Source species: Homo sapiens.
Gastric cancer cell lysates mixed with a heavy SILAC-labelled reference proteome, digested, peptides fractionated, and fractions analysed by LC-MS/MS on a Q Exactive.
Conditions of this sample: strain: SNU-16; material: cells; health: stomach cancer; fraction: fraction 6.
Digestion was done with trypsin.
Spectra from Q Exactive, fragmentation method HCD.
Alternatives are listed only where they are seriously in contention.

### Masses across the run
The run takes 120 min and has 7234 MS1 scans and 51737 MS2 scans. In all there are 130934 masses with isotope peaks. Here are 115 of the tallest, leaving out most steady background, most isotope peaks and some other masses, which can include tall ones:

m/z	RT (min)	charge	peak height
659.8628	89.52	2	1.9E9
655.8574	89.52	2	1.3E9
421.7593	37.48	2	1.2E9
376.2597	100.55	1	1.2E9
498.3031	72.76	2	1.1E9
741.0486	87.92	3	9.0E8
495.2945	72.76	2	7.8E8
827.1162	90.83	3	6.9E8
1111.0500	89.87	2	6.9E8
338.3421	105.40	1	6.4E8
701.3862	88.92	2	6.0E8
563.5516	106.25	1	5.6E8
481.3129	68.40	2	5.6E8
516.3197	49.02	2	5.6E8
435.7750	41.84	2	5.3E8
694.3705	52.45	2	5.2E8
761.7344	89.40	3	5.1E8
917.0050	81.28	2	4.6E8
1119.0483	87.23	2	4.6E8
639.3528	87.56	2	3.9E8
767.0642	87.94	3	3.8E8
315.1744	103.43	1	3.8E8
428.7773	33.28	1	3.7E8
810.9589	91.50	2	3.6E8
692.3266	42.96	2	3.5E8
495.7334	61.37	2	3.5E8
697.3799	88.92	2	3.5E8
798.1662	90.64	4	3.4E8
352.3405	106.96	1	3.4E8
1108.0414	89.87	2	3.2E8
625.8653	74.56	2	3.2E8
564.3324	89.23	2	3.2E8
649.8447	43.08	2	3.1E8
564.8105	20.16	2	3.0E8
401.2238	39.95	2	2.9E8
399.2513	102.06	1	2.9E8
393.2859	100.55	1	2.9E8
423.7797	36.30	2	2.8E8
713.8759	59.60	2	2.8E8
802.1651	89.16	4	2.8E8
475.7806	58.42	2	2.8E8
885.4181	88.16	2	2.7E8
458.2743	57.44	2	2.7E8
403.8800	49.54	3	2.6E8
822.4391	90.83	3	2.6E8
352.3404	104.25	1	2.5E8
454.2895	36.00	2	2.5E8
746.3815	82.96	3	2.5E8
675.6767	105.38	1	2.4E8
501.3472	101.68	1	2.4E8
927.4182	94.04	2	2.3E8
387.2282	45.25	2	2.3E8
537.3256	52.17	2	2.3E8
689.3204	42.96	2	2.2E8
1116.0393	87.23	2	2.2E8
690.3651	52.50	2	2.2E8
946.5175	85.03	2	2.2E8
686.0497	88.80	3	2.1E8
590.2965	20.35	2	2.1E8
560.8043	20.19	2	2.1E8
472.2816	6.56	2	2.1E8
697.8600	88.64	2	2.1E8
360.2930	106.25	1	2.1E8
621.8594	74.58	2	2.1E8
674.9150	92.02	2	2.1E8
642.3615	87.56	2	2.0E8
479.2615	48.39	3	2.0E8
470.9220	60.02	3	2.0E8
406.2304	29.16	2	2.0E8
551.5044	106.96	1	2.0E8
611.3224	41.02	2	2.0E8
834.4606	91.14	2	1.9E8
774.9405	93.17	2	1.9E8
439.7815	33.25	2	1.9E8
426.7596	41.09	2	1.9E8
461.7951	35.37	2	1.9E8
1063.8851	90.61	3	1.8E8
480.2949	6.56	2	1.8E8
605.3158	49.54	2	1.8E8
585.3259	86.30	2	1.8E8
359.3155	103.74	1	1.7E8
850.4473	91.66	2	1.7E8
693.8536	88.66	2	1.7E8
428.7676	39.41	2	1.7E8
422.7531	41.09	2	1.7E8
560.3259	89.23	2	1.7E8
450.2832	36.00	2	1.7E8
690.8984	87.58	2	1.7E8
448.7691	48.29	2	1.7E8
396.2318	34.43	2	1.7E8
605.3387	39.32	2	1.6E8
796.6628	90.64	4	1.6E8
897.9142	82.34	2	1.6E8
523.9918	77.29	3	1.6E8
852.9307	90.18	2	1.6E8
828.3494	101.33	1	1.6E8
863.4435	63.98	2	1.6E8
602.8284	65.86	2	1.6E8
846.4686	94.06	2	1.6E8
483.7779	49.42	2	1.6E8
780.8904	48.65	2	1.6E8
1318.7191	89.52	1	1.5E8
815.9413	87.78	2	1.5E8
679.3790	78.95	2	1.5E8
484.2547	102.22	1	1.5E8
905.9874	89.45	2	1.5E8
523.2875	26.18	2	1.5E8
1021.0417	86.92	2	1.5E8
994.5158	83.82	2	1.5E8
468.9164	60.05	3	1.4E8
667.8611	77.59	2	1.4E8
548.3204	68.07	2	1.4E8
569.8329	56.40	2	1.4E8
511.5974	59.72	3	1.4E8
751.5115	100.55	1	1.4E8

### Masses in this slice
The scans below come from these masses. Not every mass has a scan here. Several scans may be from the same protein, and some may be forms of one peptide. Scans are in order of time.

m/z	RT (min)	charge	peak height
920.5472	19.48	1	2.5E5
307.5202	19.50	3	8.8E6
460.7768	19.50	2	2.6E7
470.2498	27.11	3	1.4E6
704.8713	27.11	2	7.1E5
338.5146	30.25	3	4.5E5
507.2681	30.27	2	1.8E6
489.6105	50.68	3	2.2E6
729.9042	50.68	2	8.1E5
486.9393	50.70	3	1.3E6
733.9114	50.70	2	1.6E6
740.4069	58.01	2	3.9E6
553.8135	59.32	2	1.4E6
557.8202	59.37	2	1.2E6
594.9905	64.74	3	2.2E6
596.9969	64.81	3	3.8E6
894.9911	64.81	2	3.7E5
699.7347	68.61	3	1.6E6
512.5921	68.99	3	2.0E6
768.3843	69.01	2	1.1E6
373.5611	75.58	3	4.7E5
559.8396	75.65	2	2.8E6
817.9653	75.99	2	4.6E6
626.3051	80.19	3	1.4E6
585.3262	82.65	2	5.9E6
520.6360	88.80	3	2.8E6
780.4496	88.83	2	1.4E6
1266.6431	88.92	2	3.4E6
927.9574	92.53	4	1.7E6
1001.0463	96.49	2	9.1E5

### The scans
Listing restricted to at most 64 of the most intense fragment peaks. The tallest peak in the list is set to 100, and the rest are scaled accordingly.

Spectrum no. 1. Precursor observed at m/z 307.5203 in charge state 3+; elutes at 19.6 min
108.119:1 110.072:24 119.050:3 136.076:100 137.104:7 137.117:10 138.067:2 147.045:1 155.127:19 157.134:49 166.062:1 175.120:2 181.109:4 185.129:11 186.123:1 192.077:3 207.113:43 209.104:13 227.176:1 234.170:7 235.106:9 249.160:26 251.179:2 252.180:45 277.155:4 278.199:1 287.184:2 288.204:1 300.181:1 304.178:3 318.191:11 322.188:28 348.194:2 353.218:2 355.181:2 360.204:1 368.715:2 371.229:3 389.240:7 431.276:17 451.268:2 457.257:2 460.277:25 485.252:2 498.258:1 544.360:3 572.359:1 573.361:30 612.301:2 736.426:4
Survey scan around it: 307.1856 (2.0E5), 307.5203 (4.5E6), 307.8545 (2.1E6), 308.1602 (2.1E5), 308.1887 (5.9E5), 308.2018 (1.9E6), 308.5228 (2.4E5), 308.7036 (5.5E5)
Possible identities:
- LAYIAHPK(+8.01)	high
Identified fragments: y1 +K(+8.01) 155.127; y2 +P 252.180; y3 +H 389.240; y4 +A 460.277; y5 +I 573.361; y5 2+ 287.184; y6 +Y 736.426; y6 2+ 368.715; b2 +LA 185.129; b3 +Y 348.194; y1-H2O 137.117; y2-H2O 234.170; y3-H2O 371.229; y6-NH3 2+ 360.204; a2 157.134; internal AH-CO 181.109; internal AH 209.104; internal YI-CO 249.160; internal YI 277.155; internal IAH 322.188; internal YIAH 485.252; immonium H 110.072; immonium Y 136.076

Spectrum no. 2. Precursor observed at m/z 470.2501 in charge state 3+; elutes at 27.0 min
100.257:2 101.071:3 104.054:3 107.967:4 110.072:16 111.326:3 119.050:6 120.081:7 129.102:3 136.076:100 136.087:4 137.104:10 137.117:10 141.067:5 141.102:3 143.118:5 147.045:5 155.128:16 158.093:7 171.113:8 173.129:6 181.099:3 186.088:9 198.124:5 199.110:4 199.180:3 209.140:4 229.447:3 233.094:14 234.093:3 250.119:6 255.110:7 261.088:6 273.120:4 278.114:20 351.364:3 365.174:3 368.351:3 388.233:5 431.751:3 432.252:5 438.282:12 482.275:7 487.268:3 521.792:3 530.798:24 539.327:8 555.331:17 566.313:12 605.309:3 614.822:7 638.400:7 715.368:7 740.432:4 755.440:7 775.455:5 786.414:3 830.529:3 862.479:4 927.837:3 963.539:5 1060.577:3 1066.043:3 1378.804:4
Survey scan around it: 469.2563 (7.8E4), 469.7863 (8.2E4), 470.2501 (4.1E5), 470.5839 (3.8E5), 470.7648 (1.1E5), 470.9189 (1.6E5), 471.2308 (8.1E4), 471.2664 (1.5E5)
Possible identities:
- YNAPTSHVTPSVK(+8.01)	high
Identified fragments: y1 +K(+8.01) 155.128; y4 +PSV 438.282; y5 +T 539.327; y6 +V 638.400; y7 +H 775.455; y7 2+ 388.233; y8 +S 862.479; y8 2+ 431.751; y9 +T 963.539; y9 2+ 482.275; y10 +P 1060.577; y10 2+ 530.798; y11 2+ +A 566.313; b2 +YN 278.114; y1-H2O 137.117; y10-H2O 2+ 521.792; y12-NH3 2+ 614.822; b2-NH3 261.088; a2 250.119; internal NA-CO 158.093; internal PT-CO 171.113; internal PT-H2O 181.099; internal NA 186.088; internal PT 199.110; immonium H 110.072; immonium Y 136.076

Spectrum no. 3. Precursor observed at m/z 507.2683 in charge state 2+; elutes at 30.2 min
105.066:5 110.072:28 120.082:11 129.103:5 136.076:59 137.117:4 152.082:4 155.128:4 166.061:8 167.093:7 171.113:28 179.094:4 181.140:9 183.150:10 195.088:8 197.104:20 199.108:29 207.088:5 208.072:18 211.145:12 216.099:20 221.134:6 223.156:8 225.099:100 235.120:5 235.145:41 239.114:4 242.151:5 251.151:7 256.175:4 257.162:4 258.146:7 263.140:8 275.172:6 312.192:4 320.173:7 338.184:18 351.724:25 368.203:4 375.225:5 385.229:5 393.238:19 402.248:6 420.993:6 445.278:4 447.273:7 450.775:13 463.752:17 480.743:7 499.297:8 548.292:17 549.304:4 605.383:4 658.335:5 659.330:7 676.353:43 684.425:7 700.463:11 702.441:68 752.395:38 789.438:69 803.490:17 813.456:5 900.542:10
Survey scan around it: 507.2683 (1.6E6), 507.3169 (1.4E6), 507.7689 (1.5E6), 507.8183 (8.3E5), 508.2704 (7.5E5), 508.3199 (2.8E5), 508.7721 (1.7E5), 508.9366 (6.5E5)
Possible identities:
- SHLQYFGR(+6.02)	high
Identified fragments: y1 +R(+6.02) 181.140; y3 +FG 385.229; y4 +Y 548.292; y5 +Q 676.353; y6 +L 789.438; y7 2+ +H 463.752; b2 +SH 225.099; b3 +L 338.184; y2-NH3 221.134; y3-NH3 368.203; y5-NH3 659.330; b2-H2O 207.088; b3-H2O 320.173; a2 197.104; internal HL-CO 223.156; internal LQ 242.151; internal HL 251.151; immonium H 110.072; immonium F 120.082; immonium Y 136.076

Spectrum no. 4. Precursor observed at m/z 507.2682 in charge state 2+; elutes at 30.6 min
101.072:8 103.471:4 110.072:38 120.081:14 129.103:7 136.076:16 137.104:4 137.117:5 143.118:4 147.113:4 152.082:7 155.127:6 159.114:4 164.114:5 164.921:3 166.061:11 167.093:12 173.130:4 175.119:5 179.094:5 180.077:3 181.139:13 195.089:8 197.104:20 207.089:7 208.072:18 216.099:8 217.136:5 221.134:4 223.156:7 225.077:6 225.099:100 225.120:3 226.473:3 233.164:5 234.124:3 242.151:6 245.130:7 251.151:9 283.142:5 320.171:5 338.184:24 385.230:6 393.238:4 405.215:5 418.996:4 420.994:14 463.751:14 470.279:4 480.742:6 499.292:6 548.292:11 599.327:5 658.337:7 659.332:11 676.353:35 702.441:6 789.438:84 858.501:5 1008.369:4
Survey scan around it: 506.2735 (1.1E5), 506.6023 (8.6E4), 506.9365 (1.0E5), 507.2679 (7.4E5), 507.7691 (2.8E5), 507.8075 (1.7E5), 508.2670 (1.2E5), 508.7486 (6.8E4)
The same precursor as scan 3 and at about the same time. Shared peaks include scan 3's b2, b3, y1, y3, y4, y5, y6 and y7 2+.
Possible identities:
- SHLQYFGR(+6.02)	high
Identified fragments: y1 +R(+6.02) 181.139; y3 +FG 385.230; y4 +Y 548.292; y5 +Q 676.353; y6 +L 789.438; y7 2+ +H 463.751; b2 +SH 225.099; b3 +L 338.184; y1-NH3 164.114; y2-NH3 221.134; y5-NH3 659.332; b2-H2O 207.089; b3-H2O 320.171; a2 197.104; internal HL-CO 223.156; internal LQ 242.151; internal HL 251.151; internal LQY 405.215; immonium Q 101.072; immonium H 110.072; immonium F 120.081; immonium Y 136.076

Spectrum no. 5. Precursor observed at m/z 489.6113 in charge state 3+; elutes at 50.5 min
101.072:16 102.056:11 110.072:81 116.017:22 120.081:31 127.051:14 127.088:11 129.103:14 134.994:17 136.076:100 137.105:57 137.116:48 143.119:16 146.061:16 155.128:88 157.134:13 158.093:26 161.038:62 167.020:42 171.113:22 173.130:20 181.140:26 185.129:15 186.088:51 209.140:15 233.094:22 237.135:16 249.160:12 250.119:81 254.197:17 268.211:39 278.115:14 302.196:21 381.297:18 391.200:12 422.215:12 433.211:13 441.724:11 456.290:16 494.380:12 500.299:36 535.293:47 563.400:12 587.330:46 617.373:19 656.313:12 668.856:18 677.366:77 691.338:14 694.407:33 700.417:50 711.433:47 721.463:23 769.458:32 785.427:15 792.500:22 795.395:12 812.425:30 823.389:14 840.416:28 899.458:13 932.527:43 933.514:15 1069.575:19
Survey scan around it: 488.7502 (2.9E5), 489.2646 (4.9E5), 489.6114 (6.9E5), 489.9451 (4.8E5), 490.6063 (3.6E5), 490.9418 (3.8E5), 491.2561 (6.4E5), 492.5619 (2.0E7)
Possible identities:
- IGQVHYALETTVK(+8.01)	high
Identified fragments: y1 +K(+8.01) 155.128; y2 +V 254.197; y4 +TT 456.290; y7 +ALE 769.458; y8 +Y 932.527; y9 +H 1069.575; y12 2+ +GQV 677.366; b2 +IG 171.113; b5 +QVH 535.293; y1-H2O 137.116; y12-NH3 2+ 668.856; a2 143.119; internal GQVH 422.215; immonium Q 101.072; immonium E 102.056; immonium H 110.072; immonium Y 136.076

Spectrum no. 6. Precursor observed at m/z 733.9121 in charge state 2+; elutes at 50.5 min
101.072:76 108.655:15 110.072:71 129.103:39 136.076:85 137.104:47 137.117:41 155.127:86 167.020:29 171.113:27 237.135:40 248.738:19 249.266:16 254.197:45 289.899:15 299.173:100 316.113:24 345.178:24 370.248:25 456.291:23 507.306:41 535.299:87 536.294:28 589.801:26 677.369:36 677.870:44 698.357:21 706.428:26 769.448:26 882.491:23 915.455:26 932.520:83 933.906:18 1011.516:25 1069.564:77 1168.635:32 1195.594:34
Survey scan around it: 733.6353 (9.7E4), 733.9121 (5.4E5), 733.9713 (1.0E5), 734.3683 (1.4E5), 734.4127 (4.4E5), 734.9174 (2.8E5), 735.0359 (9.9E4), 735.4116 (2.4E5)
The same neutral mass as scan 5, in a different charge state and at about the same time. Recurring here: scan 5's b5, y1, y2, y4, y7, y8, y9 and y12 2+.
Possible identities:
- IGQVHYALETTVK(+8.01)	high
Identified fragments: y1 +K(+8.01) 155.127; y2 +V 254.197; y4 +TT 456.291; y7 +ALE 769.448; y8 +Y 932.520; y9 +H 1069.564; y10 +V 1168.635; y12 2+ +GQ 677.369; b2 +IG 171.113; b3 +Q 299.173; b5 +VH 535.299; b6 +Y 698.357; b8 +AL 882.491; b9 +E 1011.516; y1-H2O 137.117; b11-H2O 1195.594; a5 507.306; internal VH 237.135; immonium Q 101.072; immonium H 110.072; immonium Y 136.076; y12 2+ iso1 677.870

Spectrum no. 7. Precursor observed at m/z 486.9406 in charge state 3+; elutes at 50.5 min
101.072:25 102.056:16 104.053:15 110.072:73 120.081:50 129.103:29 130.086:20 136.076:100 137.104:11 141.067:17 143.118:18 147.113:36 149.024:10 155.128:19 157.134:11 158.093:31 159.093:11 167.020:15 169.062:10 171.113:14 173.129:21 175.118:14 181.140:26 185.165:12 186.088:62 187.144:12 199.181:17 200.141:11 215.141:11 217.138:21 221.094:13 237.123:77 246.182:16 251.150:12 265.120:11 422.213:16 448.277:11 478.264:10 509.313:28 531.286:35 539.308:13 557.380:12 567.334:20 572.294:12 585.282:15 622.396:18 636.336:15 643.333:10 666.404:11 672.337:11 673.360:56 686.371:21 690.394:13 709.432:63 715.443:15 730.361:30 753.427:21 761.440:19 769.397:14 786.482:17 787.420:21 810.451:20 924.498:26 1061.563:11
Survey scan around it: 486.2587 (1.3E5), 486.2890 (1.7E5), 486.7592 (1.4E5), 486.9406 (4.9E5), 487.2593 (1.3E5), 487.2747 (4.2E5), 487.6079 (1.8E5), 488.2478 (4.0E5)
Compared with scan 6, this peptide measures about 8.01 Da lighter. Recurring here: scan 6's b2. Shifted by that mass: scan 6's y1 to 147.113, y2 to 246.182, y4 to 448.277, y7 to 761.440, y8 to 924.498.
Possible identities:
- IGQVHYALETTVK	fairly high
Identified fragments: y1 +K 147.113; y2 +V 246.182; y4 +TT 448.277; y7 +ALE 761.440; y8 +Y 924.498; y9 +H 1061.563; y9 2+ 531.286; y12 2+ +GQV 673.360; b2 +IG 171.113; b7 769.397; y1-H2O 129.103; y1-NH3 130.086; y11-NH3 2+ 636.336; a2 143.118; internal GQVH 422.213; immonium Q 101.072; immonium E 102.056; immonium H 110.072; immonium Y 136.076

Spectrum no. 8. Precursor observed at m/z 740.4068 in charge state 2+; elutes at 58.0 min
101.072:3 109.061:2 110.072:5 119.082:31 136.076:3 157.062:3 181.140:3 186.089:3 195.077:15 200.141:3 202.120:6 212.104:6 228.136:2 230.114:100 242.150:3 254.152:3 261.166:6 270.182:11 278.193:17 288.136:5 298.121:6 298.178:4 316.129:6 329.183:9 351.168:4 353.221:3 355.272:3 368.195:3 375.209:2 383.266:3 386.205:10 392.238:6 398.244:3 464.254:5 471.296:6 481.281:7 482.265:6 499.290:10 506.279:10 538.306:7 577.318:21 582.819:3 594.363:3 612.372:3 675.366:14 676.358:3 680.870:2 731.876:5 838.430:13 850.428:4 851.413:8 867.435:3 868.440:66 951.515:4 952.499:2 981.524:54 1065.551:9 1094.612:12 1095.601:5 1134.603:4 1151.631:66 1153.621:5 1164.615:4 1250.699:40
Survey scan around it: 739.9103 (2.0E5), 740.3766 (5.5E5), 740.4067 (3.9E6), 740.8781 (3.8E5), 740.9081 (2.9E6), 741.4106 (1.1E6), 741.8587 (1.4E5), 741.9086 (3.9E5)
Possible identities:
- TQVGLIQYANNPR(+6.02)	high
Identified fragments: y1 +R(+6.02) 181.140; y2 +P 278.193; y3 +N 392.238; y4 +N 506.279; y5 +A 577.318; y7 +QY 868.440; y8 +I 981.524; y9 +L 1094.612; y10 +G 1151.631; y11 +V 1250.699; b2 +TQ 230.114; b3 +V 329.183; b4 +G 386.205; b5 +L 499.290; b6 +I 612.372; y2-NH3 261.166; y3-NH3 375.209; y7-NH3 851.413; y10-NH3 1134.603; b2-H2O 212.104; b4-H2O 368.195; b5-H2O 481.281; b5-NH3 482.265; b6-H2O 594.363; a2 202.120; a5 471.296; internal AN 186.089; internal QV-CO 200.141; internal QV 228.136; internal IQ 242.150; internal VGL 270.182; internal VGLI 383.266; internal QVGL 398.244; immonium Q 101.072; immonium Y 136.076

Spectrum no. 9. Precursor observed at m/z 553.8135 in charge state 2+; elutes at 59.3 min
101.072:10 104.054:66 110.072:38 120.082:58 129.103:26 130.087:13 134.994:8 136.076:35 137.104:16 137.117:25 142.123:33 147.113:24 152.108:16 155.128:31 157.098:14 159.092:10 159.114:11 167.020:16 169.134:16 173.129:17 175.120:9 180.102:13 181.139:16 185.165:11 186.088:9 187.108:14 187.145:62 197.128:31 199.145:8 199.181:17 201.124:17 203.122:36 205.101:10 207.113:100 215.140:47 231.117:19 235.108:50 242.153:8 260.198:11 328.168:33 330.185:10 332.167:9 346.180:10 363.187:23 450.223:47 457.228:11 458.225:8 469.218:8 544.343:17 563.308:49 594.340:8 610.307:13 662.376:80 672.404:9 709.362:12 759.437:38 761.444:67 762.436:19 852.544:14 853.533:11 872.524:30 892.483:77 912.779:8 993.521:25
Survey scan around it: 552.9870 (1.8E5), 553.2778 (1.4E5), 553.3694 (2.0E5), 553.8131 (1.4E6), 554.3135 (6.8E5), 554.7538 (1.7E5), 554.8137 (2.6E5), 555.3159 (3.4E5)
Possible identities:
- LTMVVLSSEK	high
Identified fragments: y1 +K 147.113; y3 +SE 363.187; y4 +S 450.223; y5 +L 563.308; y6 +V 662.376; y7 +V 761.444; y8 +M 892.483; y9 +T 993.521; b2 +LT 215.140; b3 +M 346.180; y1-H2O 129.103; y1-NH3 130.087; b2-H2O 197.128; b3-H2O 328.168; a2 187.145; internal LS-CO 173.129; internal VV 199.145; internal LS 201.124; internal MV-CO 203.122; internal MV 231.117; internal MVV 330.185; internal TMV 332.167; immonium M 104.054
Probable second peptide in the scan: SFLSQGQVLK (2+, m/z 553.82): b2 235.108; y2 260.198; y5 544.343; y6 672.404; y7 759.437; y8 872.524

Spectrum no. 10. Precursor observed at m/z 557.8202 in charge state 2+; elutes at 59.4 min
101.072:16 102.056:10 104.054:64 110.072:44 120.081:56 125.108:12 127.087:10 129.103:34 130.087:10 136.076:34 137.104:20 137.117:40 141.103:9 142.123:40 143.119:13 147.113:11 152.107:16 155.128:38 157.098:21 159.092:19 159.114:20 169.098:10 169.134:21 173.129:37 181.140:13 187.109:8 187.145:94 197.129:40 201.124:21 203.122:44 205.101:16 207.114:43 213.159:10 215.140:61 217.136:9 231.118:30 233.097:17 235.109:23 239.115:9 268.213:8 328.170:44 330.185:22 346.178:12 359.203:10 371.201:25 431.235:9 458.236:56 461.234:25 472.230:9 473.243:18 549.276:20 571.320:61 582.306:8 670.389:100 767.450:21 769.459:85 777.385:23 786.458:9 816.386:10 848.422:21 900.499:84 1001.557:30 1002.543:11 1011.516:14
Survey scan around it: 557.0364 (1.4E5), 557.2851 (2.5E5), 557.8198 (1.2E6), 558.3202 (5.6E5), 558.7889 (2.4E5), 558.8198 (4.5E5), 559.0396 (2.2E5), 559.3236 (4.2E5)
Compared with scan 9, this peptide measures about 8.01 Da heavier. Shared peaks include that scan's b2 and b3. Moved by the same mass: scan 9's y1 to 155.128, y3 to 371.201, y4 to 458.236, y5 to 571.320, y6 to 670.389.
Possible identities:
- LTMVVLSSEK(+8.01)	high
Identified fragments: y1 +K(+8.01) 155.128; y3 +SE 371.201; y4 +S 458.236; y5 +L 571.320; y6 +V 670.389; y7 +V 769.459; y8 +M 900.499; b2 +LT 215.140; b3 +M 346.178; y1-H2O 137.117; b2-H2O 197.129; b3-H2O 328.170; a2 187.145; internal LS-CO 173.129; internal LS 201.124; internal MV-CO 203.122; internal TM-CO 205.101; internal VL 213.159; internal MV 231.118; internal TM 233.097; internal MVV 330.185; internal TMVV 431.235; immonium E 102.056; immonium M 104.054

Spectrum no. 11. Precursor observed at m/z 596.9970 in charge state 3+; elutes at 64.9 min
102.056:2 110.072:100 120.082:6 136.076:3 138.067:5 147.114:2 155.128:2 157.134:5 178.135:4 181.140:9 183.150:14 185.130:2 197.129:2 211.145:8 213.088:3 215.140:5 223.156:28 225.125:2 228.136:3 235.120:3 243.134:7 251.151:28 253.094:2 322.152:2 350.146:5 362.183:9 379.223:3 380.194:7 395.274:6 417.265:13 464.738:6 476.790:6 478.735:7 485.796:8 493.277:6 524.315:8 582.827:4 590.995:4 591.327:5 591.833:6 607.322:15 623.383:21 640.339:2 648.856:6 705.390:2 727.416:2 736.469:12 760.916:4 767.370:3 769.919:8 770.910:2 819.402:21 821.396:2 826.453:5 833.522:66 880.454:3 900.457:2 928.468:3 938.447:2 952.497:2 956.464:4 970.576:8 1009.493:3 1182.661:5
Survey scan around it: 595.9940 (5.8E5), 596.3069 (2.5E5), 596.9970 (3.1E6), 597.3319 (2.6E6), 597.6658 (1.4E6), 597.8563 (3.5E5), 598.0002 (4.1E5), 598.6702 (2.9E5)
Possible identities:
- HLEINPDHPIVETLR(+6.02)	high
Identified fragments: y1 +R(+6.02) 181.140; y3 +TL 395.274; y4 +E 524.315; y5 +V 623.383; y6 +I 736.469; y7 +P 833.522; y7 2+ 417.265; y8 +H 970.576; y8 2+ 485.796; y10 +PD 1182.661; y10 2+ 591.833; y11 2+ +N 648.856; y13 2+ +EI 769.919; b2 +HL 251.151; b3 +E 380.194; b4 +I 493.277; b5 +N 607.322; b7 +PD 819.402; b8 +H 956.464; b8 2+ 478.735; y8-H2O 2+ 476.790; y10-H2O 2+ 582.827; y11-NH3 2+ 640.339; y13-H2O 2+ 760.916; b3-H2O 362.183; b8-H2O 938.447; a2 223.156; a8 928.468; p-H2O 3+ 590.995; p-NH3 3+ 591.327; internal PI-CO 183.150; internal TL-H2O 197.129; internal PI 211.145; internal PD 213.088; internal TL 215.140; internal LE-H2O 225.125; internal IN 228.136; internal HP 235.120; internal LE 243.134; internal DH 253.094; internal PDH 350.146; immonium E 102.056; immonium H 110.072

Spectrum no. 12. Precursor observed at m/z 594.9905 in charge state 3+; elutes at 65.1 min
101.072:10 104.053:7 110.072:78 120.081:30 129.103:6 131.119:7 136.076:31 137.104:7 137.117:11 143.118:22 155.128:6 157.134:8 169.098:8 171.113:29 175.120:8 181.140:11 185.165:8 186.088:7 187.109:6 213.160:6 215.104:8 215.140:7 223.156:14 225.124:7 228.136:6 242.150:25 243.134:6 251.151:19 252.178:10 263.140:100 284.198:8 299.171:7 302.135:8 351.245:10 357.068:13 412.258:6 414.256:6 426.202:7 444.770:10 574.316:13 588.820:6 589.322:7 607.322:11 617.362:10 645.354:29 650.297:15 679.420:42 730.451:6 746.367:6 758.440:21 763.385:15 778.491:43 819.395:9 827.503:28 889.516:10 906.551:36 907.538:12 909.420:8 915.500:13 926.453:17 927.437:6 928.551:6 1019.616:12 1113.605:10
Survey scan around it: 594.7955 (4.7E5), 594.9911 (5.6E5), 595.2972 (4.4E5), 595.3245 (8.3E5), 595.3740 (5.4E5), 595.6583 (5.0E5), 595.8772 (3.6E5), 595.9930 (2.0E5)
Relative to scan 11, this peptide measures about 6.02 Da lighter. The peaks in common include scan 11's b2, b5 and b7. Moved by the same mass, divided by the ion's charge: that scan's y1 to 175.120, y5 to 617.362, y6 to 730.451, y7 to 827.503, y7 2+ to 414.256.
Possible identities:
- HLEINPDHPIVETLR	high
Identified fragments: y1 +R 175.120; y5 617.362; y6 +I 730.451; y7 +P 827.503; y7 2+ 414.256; y10 2+ +PDH 588.820; b2 +HL 251.151; b5 +EIN 607.322; b7 +PD 819.395; a2 223.156; p-NH3 3+ 589.322; immonium H 110.072

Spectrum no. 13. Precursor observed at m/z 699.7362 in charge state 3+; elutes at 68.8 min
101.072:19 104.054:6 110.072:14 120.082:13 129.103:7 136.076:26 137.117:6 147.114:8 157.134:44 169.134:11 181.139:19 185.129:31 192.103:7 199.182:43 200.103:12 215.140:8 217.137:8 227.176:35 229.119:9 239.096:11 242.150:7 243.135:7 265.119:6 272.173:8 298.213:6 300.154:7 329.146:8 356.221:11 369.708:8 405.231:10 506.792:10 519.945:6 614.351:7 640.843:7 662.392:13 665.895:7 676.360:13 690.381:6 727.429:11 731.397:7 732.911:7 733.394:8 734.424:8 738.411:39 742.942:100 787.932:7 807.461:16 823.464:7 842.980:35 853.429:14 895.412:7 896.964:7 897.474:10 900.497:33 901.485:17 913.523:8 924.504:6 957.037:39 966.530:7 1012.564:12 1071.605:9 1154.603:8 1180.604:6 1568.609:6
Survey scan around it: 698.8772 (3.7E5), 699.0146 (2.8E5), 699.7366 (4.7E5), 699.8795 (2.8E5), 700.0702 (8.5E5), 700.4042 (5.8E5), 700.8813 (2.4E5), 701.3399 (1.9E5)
Possible identities:
- AILDAEPGPR(+6.02)PALQPSPSIR(+6.02)	fairly high
Identified fragments: y1 +R(+6.02) 181.139; y6 662.392; y14 2+ 742.942; y15 2+ +E 807.461; y16 2+ +A 842.980; y17 2+ +D 900.497; y18 2+ +L 957.037; b2 +AI 185.129; b3 +L 298.213; y14-NH3 2+ 734.424; a2 157.134; internal LDA 300.154; immonium Q 101.072

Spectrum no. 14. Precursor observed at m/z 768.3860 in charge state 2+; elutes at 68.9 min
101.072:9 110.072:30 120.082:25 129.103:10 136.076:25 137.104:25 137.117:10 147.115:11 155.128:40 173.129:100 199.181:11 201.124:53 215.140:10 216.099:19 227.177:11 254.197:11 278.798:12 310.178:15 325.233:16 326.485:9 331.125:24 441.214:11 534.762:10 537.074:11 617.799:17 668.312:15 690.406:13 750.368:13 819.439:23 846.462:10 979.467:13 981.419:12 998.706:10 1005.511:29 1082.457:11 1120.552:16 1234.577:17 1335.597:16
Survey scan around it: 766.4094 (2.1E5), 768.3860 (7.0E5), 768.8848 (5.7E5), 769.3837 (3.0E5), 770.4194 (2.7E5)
Possible identities:
- SLTNDWEDHLAVK(+8.01)	high
Identified fragments: y1 +K(+8.01) 155.128; y2 +V 254.197; y3 +A 325.233; y6 +DHL 690.406; y7 +E 819.439; y8 +W 1005.511; y9 +D 1120.552; y10 +N 1234.577; y10 2+ 617.799; y11 2+ +T 668.312; b2 +SL 201.124; y1-H2O 137.117; a2 173.129; internal LT 215.140; internal TN 216.099; internal TND 331.125; immonium H 110.072

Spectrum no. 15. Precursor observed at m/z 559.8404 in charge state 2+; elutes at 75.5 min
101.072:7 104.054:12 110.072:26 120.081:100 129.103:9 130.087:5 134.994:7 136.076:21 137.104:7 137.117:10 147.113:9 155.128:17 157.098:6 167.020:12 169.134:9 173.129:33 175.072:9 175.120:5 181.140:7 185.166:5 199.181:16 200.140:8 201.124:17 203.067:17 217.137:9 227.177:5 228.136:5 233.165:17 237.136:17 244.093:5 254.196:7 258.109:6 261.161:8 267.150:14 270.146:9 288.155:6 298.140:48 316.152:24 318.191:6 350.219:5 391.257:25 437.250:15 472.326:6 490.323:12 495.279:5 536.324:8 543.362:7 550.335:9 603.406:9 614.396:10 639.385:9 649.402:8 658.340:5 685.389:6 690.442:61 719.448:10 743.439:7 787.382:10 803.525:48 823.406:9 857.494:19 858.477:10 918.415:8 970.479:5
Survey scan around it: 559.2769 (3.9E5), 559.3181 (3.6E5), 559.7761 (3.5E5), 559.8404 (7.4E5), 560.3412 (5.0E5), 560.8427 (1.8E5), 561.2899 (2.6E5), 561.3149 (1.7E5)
Possible identities:
- DSILSIVHVK(+8.01)	high
Identified fragments: y1 +K(+8.01) 155.128; y2 +V 254.196; y3 +H 391.257; y4 +V 490.323; y5 +I 603.406; y6 +S 690.442; y7 +L 803.525; b2 +DS 203.067; b3 +I 316.152; y1-H2O 137.117; b3-H2O 298.140; a2 175.072; a3 288.155; internal IVH 350.219; internal SIVH 437.250; immonium H 110.072

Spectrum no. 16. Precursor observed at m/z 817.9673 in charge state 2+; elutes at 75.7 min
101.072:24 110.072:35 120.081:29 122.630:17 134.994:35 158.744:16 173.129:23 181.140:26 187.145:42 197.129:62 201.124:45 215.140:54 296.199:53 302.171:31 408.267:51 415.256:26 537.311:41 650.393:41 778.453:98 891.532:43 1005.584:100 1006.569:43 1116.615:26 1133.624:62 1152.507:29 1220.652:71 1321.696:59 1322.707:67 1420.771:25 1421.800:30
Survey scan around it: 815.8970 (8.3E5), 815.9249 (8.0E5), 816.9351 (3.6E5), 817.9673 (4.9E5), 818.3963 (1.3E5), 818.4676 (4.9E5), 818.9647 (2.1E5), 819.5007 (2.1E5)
Possible identities:
- LTVTSQNLQLENLR(+6.02)	high
Identified fragments: y1 +R(+6.02) 181.140; y3 +NL 408.267; y4 +E 537.311; y5 +L 650.393; y6 +Q 778.453; y7 +L 891.532; y8 +N 1005.584; y9 +Q 1133.624; y10 +S 1220.652; y11 +T 1321.696; y12 +V 1420.771; b2 +LT 215.140; b4 +VT 415.256; y9-NH3 1116.615; b2-H2O 197.129; b3-H2O 296.199; a2 187.145; internal TV-CO 173.129; internal TV 201.124; internal TVT 302.171; immonium Q 101.072; y11 iso1 1322.707

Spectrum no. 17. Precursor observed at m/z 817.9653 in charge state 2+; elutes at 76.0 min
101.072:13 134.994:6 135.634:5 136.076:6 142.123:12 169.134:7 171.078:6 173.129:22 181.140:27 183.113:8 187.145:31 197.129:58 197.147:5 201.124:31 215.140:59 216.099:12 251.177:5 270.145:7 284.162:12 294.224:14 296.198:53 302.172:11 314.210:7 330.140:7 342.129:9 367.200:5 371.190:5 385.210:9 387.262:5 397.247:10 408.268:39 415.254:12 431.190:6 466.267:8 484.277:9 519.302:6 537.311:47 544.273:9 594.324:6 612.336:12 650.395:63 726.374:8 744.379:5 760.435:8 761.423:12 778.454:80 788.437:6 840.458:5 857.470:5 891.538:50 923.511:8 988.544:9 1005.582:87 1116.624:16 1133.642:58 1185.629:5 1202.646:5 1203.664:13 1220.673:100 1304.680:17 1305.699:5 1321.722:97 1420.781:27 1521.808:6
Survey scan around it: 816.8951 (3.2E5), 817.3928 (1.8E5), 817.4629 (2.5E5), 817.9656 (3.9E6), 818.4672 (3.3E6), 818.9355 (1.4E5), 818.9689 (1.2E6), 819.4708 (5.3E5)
Same precursor as scan 16 and at about the same time. Recurring here: scan 16's y5, y6, y7, y8, y9, y10, y11 and y12.
Possible identities:
- LTVTSQNLQLENLR(+6.02)	high
Identified fragments: y1 +R(+6.02) 181.140; y2 +L 294.224; y3 +N 408.268; y4 +E 537.311; y5 +L 650.395; y6 +Q 778.454; y7 +L 891.538; y8 +N 1005.582; y9 +Q 1133.642; y10 +S 1220.673; y11 +T 1321.722; y12 +V 1420.781; y13 2+ +T 761.423; b2 +LT 215.140; b3 +V 314.210; b4 +T 415.254; b8 857.470; y4-H2O 519.302; y9-NH3 1116.624; b2-H2O 197.129; b3-H2O 296.198; b4-H2O 397.247; b5-H2O 484.277; b6-H2O 612.336; b7-H2O 726.374; a2 187.145; a4 387.262; internal TV-CO 173.129; internal TV-H2O 183.113; internal TV 201.124; internal SQ 216.099; internal TVT-H2O 284.162; internal TVT 302.172; internal SQN 330.140; internal TSQN 431.190; immonium Q 101.072

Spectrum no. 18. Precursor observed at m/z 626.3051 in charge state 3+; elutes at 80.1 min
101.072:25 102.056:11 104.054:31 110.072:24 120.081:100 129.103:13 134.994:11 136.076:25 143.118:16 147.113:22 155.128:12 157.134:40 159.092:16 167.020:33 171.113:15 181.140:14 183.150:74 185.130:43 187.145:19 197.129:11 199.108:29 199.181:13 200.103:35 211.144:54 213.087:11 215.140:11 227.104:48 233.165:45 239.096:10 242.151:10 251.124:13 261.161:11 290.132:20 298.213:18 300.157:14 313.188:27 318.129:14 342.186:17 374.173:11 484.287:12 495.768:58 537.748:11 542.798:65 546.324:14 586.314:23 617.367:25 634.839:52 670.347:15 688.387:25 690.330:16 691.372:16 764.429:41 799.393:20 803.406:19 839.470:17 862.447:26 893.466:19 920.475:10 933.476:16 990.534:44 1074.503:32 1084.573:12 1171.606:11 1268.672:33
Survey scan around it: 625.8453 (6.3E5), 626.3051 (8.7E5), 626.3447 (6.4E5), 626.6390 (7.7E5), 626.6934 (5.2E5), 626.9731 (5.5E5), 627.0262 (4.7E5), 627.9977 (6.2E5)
Possible identities:
- PIMFSGGIGSMEADHISK	high
Identified fragments: y1 +K 147.113; y4 +HIS 484.287; y5 2+ +D 300.157; y6 +A 670.347; y7 +E 799.393; y10 +GSM 1074.503; y10 2+ 537.748; b2 +PI 211.144; b3 +M 342.186; b7 690.330; b8 +I 803.406; y1-H2O 129.103; a2 183.150; immonium E 102.056; immonium M 104.054; immonium H 110.072; immonium F 120.081

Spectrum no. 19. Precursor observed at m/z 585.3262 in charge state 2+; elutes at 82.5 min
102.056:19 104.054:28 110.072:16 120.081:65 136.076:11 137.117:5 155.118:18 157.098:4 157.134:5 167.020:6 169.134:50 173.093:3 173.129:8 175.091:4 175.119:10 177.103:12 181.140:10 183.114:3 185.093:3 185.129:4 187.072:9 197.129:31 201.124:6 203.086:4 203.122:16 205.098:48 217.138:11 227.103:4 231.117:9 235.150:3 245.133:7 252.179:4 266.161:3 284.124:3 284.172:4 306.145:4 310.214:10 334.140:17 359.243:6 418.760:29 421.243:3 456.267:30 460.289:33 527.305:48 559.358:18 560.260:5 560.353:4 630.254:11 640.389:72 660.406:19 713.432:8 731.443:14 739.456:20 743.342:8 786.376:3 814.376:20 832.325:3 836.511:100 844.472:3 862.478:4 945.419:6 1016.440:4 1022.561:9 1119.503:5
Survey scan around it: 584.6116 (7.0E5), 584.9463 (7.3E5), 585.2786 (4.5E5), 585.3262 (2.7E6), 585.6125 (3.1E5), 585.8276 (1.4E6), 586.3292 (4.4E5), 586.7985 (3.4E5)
Possible identities:
- FGEPVLAGFAR(+6.02)	high
Identified fragments: y1 +R(+6.02) 181.140; y2 +A 252.179; y4 +GF 456.267; y5 +A 527.305; y6 +L 640.389; y7 +V 739.456; y8 +P 836.511; y8 2+ 418.760; b2 +FG 205.098; b3 +E 334.140; y2-NH3 235.150; a2 177.103; a3 306.145; internal LA-CO 157.134; internal PV-CO 169.134; internal LA 185.129; internal GE 187.072; internal PV 197.129; internal EP 227.103; internal GEP 284.124; internal PVL 310.214; immonium E 102.056; immonium F 120.081

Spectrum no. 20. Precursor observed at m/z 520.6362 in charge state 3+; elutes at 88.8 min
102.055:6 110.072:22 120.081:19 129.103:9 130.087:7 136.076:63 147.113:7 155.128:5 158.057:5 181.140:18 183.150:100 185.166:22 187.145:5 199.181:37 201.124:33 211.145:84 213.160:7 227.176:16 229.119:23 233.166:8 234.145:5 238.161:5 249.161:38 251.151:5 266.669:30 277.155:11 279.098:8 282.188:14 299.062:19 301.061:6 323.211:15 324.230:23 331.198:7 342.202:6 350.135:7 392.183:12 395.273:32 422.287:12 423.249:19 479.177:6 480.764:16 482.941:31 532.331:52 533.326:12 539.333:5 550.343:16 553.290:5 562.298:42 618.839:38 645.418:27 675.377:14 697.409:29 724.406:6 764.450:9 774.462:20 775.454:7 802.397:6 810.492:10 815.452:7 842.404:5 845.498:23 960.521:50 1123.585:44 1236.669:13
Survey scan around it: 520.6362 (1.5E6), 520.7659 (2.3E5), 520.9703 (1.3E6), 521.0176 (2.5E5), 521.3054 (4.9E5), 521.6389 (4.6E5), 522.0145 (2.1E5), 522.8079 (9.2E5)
Possible identities:
- IPLLYDAEIHLTR(+6.02)	high
Identified fragments: y1 +R(+6.02) 181.140; y2 +T 282.188; y3 +L 395.273; y4 +H 532.331; y4 2+ 266.669; y5 +I 645.418; y5 2+ 323.211; y6 +E 774.462; y7 +A 845.498; y7 2+ 423.249; y8 +D 960.521; y8 2+ 480.764; y9 +Y 1123.585; y9 2+ 562.298; y10 +L 1236.669; y10 2+ 618.839; y11 2+ +L 675.377; y12 3+ +P 482.941; b2 +IP 211.145; b3 +L 324.230; y9-H2O 2+ 553.290; a2 183.150; internal LL-CO 199.181; internal LL 227.176; internal LY-CO 249.161; internal IH 251.151; internal LY 277.155; internal YD 279.098; internal YDA 350.135; internal LYD 392.183; internal YDAE 479.177; immonium E 102.055; immonium H 110.072; immonium Y 136.076

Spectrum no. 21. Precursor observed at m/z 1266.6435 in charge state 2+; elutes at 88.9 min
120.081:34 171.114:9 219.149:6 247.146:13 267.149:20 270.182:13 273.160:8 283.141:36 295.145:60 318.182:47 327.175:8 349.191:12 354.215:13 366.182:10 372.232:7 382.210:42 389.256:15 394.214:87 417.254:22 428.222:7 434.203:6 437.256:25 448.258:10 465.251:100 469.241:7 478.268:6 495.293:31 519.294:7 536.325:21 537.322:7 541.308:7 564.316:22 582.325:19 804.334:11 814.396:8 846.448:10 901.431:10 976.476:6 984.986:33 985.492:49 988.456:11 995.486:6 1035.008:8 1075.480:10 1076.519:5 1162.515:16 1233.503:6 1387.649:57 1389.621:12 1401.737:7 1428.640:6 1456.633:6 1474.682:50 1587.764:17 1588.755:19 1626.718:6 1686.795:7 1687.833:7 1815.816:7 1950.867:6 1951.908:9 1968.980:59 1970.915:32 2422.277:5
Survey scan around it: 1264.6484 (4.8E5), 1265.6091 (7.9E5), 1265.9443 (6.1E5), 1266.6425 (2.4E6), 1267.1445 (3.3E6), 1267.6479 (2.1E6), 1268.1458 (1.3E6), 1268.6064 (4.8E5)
Possible identities:
- FFVAVPGQVISPQSSSSGTDLTGDK(+8.01)	high
Identified fragments: y3 +GDK(+8.01) 327.175; y4 +T 428.222; y5 +L 541.308; y8 +GTD 814.396; y9 +S 901.431; y10 +S 988.456; y11 +S 1075.480; y12 +S 1162.515; y14 +PQ 1387.649; y15 +S 1474.682; y16 +I 1587.764; y17 +V 1686.795; y20 +PGQ 1968.980; y20 2+ 984.986; b2 +FF 295.145; b3 +V 394.214; b4 +A 465.251; b5 +V 564.316; b8 +PGQ 846.448; y20-NH3 1951.908; y20-NH3 2+ 976.476; a2 267.149; a4 437.256; a5 536.325; internal VA 171.114; internal FV-CO 219.149; internal FV 247.146; internal VAV 270.182; internal PGQ 283.141; internal FVA 318.182; internal VPGQ 382.210; internal PGQVI 495.293; internal PGQVIS 582.325; immonium F 120.081; y20 2+ iso1 985.492; y16 iso1 1588.755

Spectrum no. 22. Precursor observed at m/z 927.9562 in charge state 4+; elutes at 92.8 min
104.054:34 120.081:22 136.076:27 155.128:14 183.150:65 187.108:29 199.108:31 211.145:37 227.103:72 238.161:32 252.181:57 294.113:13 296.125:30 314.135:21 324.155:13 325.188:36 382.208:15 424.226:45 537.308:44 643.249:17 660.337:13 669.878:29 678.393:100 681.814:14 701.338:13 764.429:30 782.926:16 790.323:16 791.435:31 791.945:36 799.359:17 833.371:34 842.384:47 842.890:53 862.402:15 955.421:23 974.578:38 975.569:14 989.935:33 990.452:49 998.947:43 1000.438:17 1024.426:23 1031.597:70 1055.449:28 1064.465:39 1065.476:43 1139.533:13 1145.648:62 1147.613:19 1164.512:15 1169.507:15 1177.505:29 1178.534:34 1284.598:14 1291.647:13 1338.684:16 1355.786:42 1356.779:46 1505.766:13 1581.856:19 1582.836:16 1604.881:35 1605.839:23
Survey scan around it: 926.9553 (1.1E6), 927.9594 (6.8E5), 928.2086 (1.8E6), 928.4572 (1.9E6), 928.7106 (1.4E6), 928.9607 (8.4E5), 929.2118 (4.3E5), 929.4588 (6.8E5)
Possible identities:
- M(+15.99)TEQHFPHPIQSFSPESMPEPLNGPINILGEGR(+6.02)	high
Identified fragments: y2 +GR(+6.02) 238.161; y4 +GE 424.226; y5 +L 537.308; y7 +NI 764.429; y9 +PI 974.578; y10 +G 1031.597; y11 +N 1145.648; y13 +PL 1355.786; y13 2+ 678.393; y15 +PE 1581.856; y15 2+ 791.435; b5 643.249; b6 +F 790.323; b8 +PH 1024.426; b11 2+ +PIQ 681.814; b14 2+ +SFS 842.384; b16 2+ +PE 955.421; b17 2+ +S 998.947; b18 2+ +M 1064.465; b20 2+ +PE 1177.505; y13-NH3 2+ 669.878; y15-NH3 2+ 782.926; b3-CH4SO 314.135; b14-H2O 2+ 833.371; b17-H2O 2+ 989.935; b17-NH3 2+ 990.452; b18-H2O 2+ 1055.449; internal PI-CO 183.150; internal PE-CO 199.108; internal PI 211.145; internal PE 227.103; internal PEP 324.155; internal PLN 325.188; internal PLNG 382.208; internal PIQSFS 660.337; immonium M 104.054; immonium F 120.081; b14 2+ iso1 842.890; y13 iso1 1356.779

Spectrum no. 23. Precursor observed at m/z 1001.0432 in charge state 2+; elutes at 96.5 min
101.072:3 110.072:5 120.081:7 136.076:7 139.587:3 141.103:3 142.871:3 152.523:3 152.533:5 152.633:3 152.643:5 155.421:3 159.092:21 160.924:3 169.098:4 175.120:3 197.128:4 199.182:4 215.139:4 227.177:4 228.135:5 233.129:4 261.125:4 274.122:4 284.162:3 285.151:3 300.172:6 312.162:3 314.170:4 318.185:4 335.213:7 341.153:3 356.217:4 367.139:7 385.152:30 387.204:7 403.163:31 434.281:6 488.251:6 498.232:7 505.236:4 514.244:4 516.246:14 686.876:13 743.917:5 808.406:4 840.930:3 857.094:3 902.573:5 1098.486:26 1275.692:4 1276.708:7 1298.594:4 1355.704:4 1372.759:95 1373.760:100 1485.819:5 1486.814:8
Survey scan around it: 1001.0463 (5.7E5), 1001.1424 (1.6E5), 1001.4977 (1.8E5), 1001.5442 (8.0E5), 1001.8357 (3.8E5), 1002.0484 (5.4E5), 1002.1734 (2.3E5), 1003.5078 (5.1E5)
Possible identities:
- ESWLLPGSNDLLLEVGPR(+6.02)	fairly high
Identified fragments: y3 +GPR(+6.02) 335.213; y4 +V 434.281; y8 902.573; y12 1275.692; y13 +P 1372.759; y13 2+ 686.876; y14 +L 1485.819; b3 +ESW 403.163; b4 +L 516.246; y3-NH3 318.185; y13-NH3 1355.704; b3-H2O 385.152; b4-H2O 498.232; a4 488.251; internal LL-CO 199.182; internal LL 227.177; internal WL 300.172; internal LLE 356.217; internal SWL 387.204; immonium W 159.092; y13 iso1 1373.760; y14 iso1 1486.814

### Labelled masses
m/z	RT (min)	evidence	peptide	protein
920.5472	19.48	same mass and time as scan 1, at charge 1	LAYIAHPK(+8.01)	RPL29
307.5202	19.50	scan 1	LAYIAHPK(+8.01)	RPL29
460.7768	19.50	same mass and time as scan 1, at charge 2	LAYIAHPK(+8.01)	RPL29
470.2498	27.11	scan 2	YNAPTSHVTPSVK(+8.01)	SPAG9
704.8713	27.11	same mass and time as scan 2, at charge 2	YNAPTSHVTPSVK(+8.01)	SPAG9
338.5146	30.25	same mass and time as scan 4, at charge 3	SHLQYFGR(+6.02)	ITGA2
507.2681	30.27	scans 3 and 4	SHLQYFGR(+6.02)	ITGA2
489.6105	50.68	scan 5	IGQVHYALETTVK(+8.01)	LNPEP
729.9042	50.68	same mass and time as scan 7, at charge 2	IGQVHYALETTVK	LNPEP
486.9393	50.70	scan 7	IGQVHYALETTVK	LNPEP
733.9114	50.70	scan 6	IGQVHYALETTVK(+8.01)	LNPEP
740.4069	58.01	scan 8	TQVGLIQYANNPR(+6.02)	ITGA2
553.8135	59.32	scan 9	LTMVVLSSEK	THOC2
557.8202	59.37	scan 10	LTMVVLSSEK(+8.01)	THOC2
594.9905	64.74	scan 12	HLEINPDHPIVETLR	HSP90AB1
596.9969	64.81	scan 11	HLEINPDHPIVETLR(+6.02)	HSP90AB1
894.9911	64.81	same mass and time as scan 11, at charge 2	HLEINPDHPIVETLR(+6.02)	HSP90AB1
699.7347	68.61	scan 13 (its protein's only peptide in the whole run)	AILDAEPGPR(+6.02)PALQPSPSIR(+6.02)	TBC1D10A (rests on one peptide)
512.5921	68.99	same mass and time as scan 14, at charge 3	SLTNDWEDHLAVK(+8.01)	HSP90AB1 (or a close relative)
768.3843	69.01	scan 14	SLTNDWEDHLAVK(+8.01)	HSP90AB1 (or a close relative)
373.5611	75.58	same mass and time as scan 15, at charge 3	DSILSIVHVK(+8.01)	SPAG9
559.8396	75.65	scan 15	DSILSIVHVK(+8.01)	SPAG9
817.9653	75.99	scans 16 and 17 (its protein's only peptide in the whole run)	LTVTSQNLQLENLR(+6.02)	CD74 (rests on one peptide)
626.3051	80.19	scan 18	PIMFSGGIGSMEADHISK	PFAS
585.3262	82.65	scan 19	FGEPVLAGFAR(+6.02)	PFAS
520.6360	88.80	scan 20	IPLLYDAEIHLTR(+6.02)	ITGA2
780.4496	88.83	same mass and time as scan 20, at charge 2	IPLLYDAEIHLTR(+6.02)	ITGA2
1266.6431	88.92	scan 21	FFVAVPGQVISPQSSSSGTDLTGDK(+8.01)	SPAG9
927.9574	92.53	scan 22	M(+15.99)TEQHFPHPIQSFSPESMPEPLNGPINILGEGR(+6.02)	PFAS
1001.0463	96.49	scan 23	ESWLLPGSNDLLLEVGPR(+6.02)	PFAS

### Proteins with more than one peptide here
- Scans 2, 15 and 21: 3 peptides of C-Jun-amino-terminal kinase-interacting protein 4 (SPAG9, O60271). These scans cover residues 578-590, 1001-1010 and 1228-1252 of its 1321 residues.
- Scans 3, 4, 8 and 20: 3 peptides of Integrin alpha-2 (ITGA2, P17301). These scans cover residues 209-221, 613-620 and 930-942 of its 1181 residues.
- Scans 11, 12 and 14: 2 peptides of Heat shock protein HSP 90-beta (HSP90AB1, P08238). These scans cover residues 307-319 and 625-639 of its 724 residues. 1 of the peptides could also come from a close relative.
- Scans 18, 19, 22 and 23: 4 peptides of Phosphoribosylformylglycinamidine synthase (PFAS, O15067). These scans cover residues 76-93, 149-181, 396-406 and 423-440 of its 1338 residues.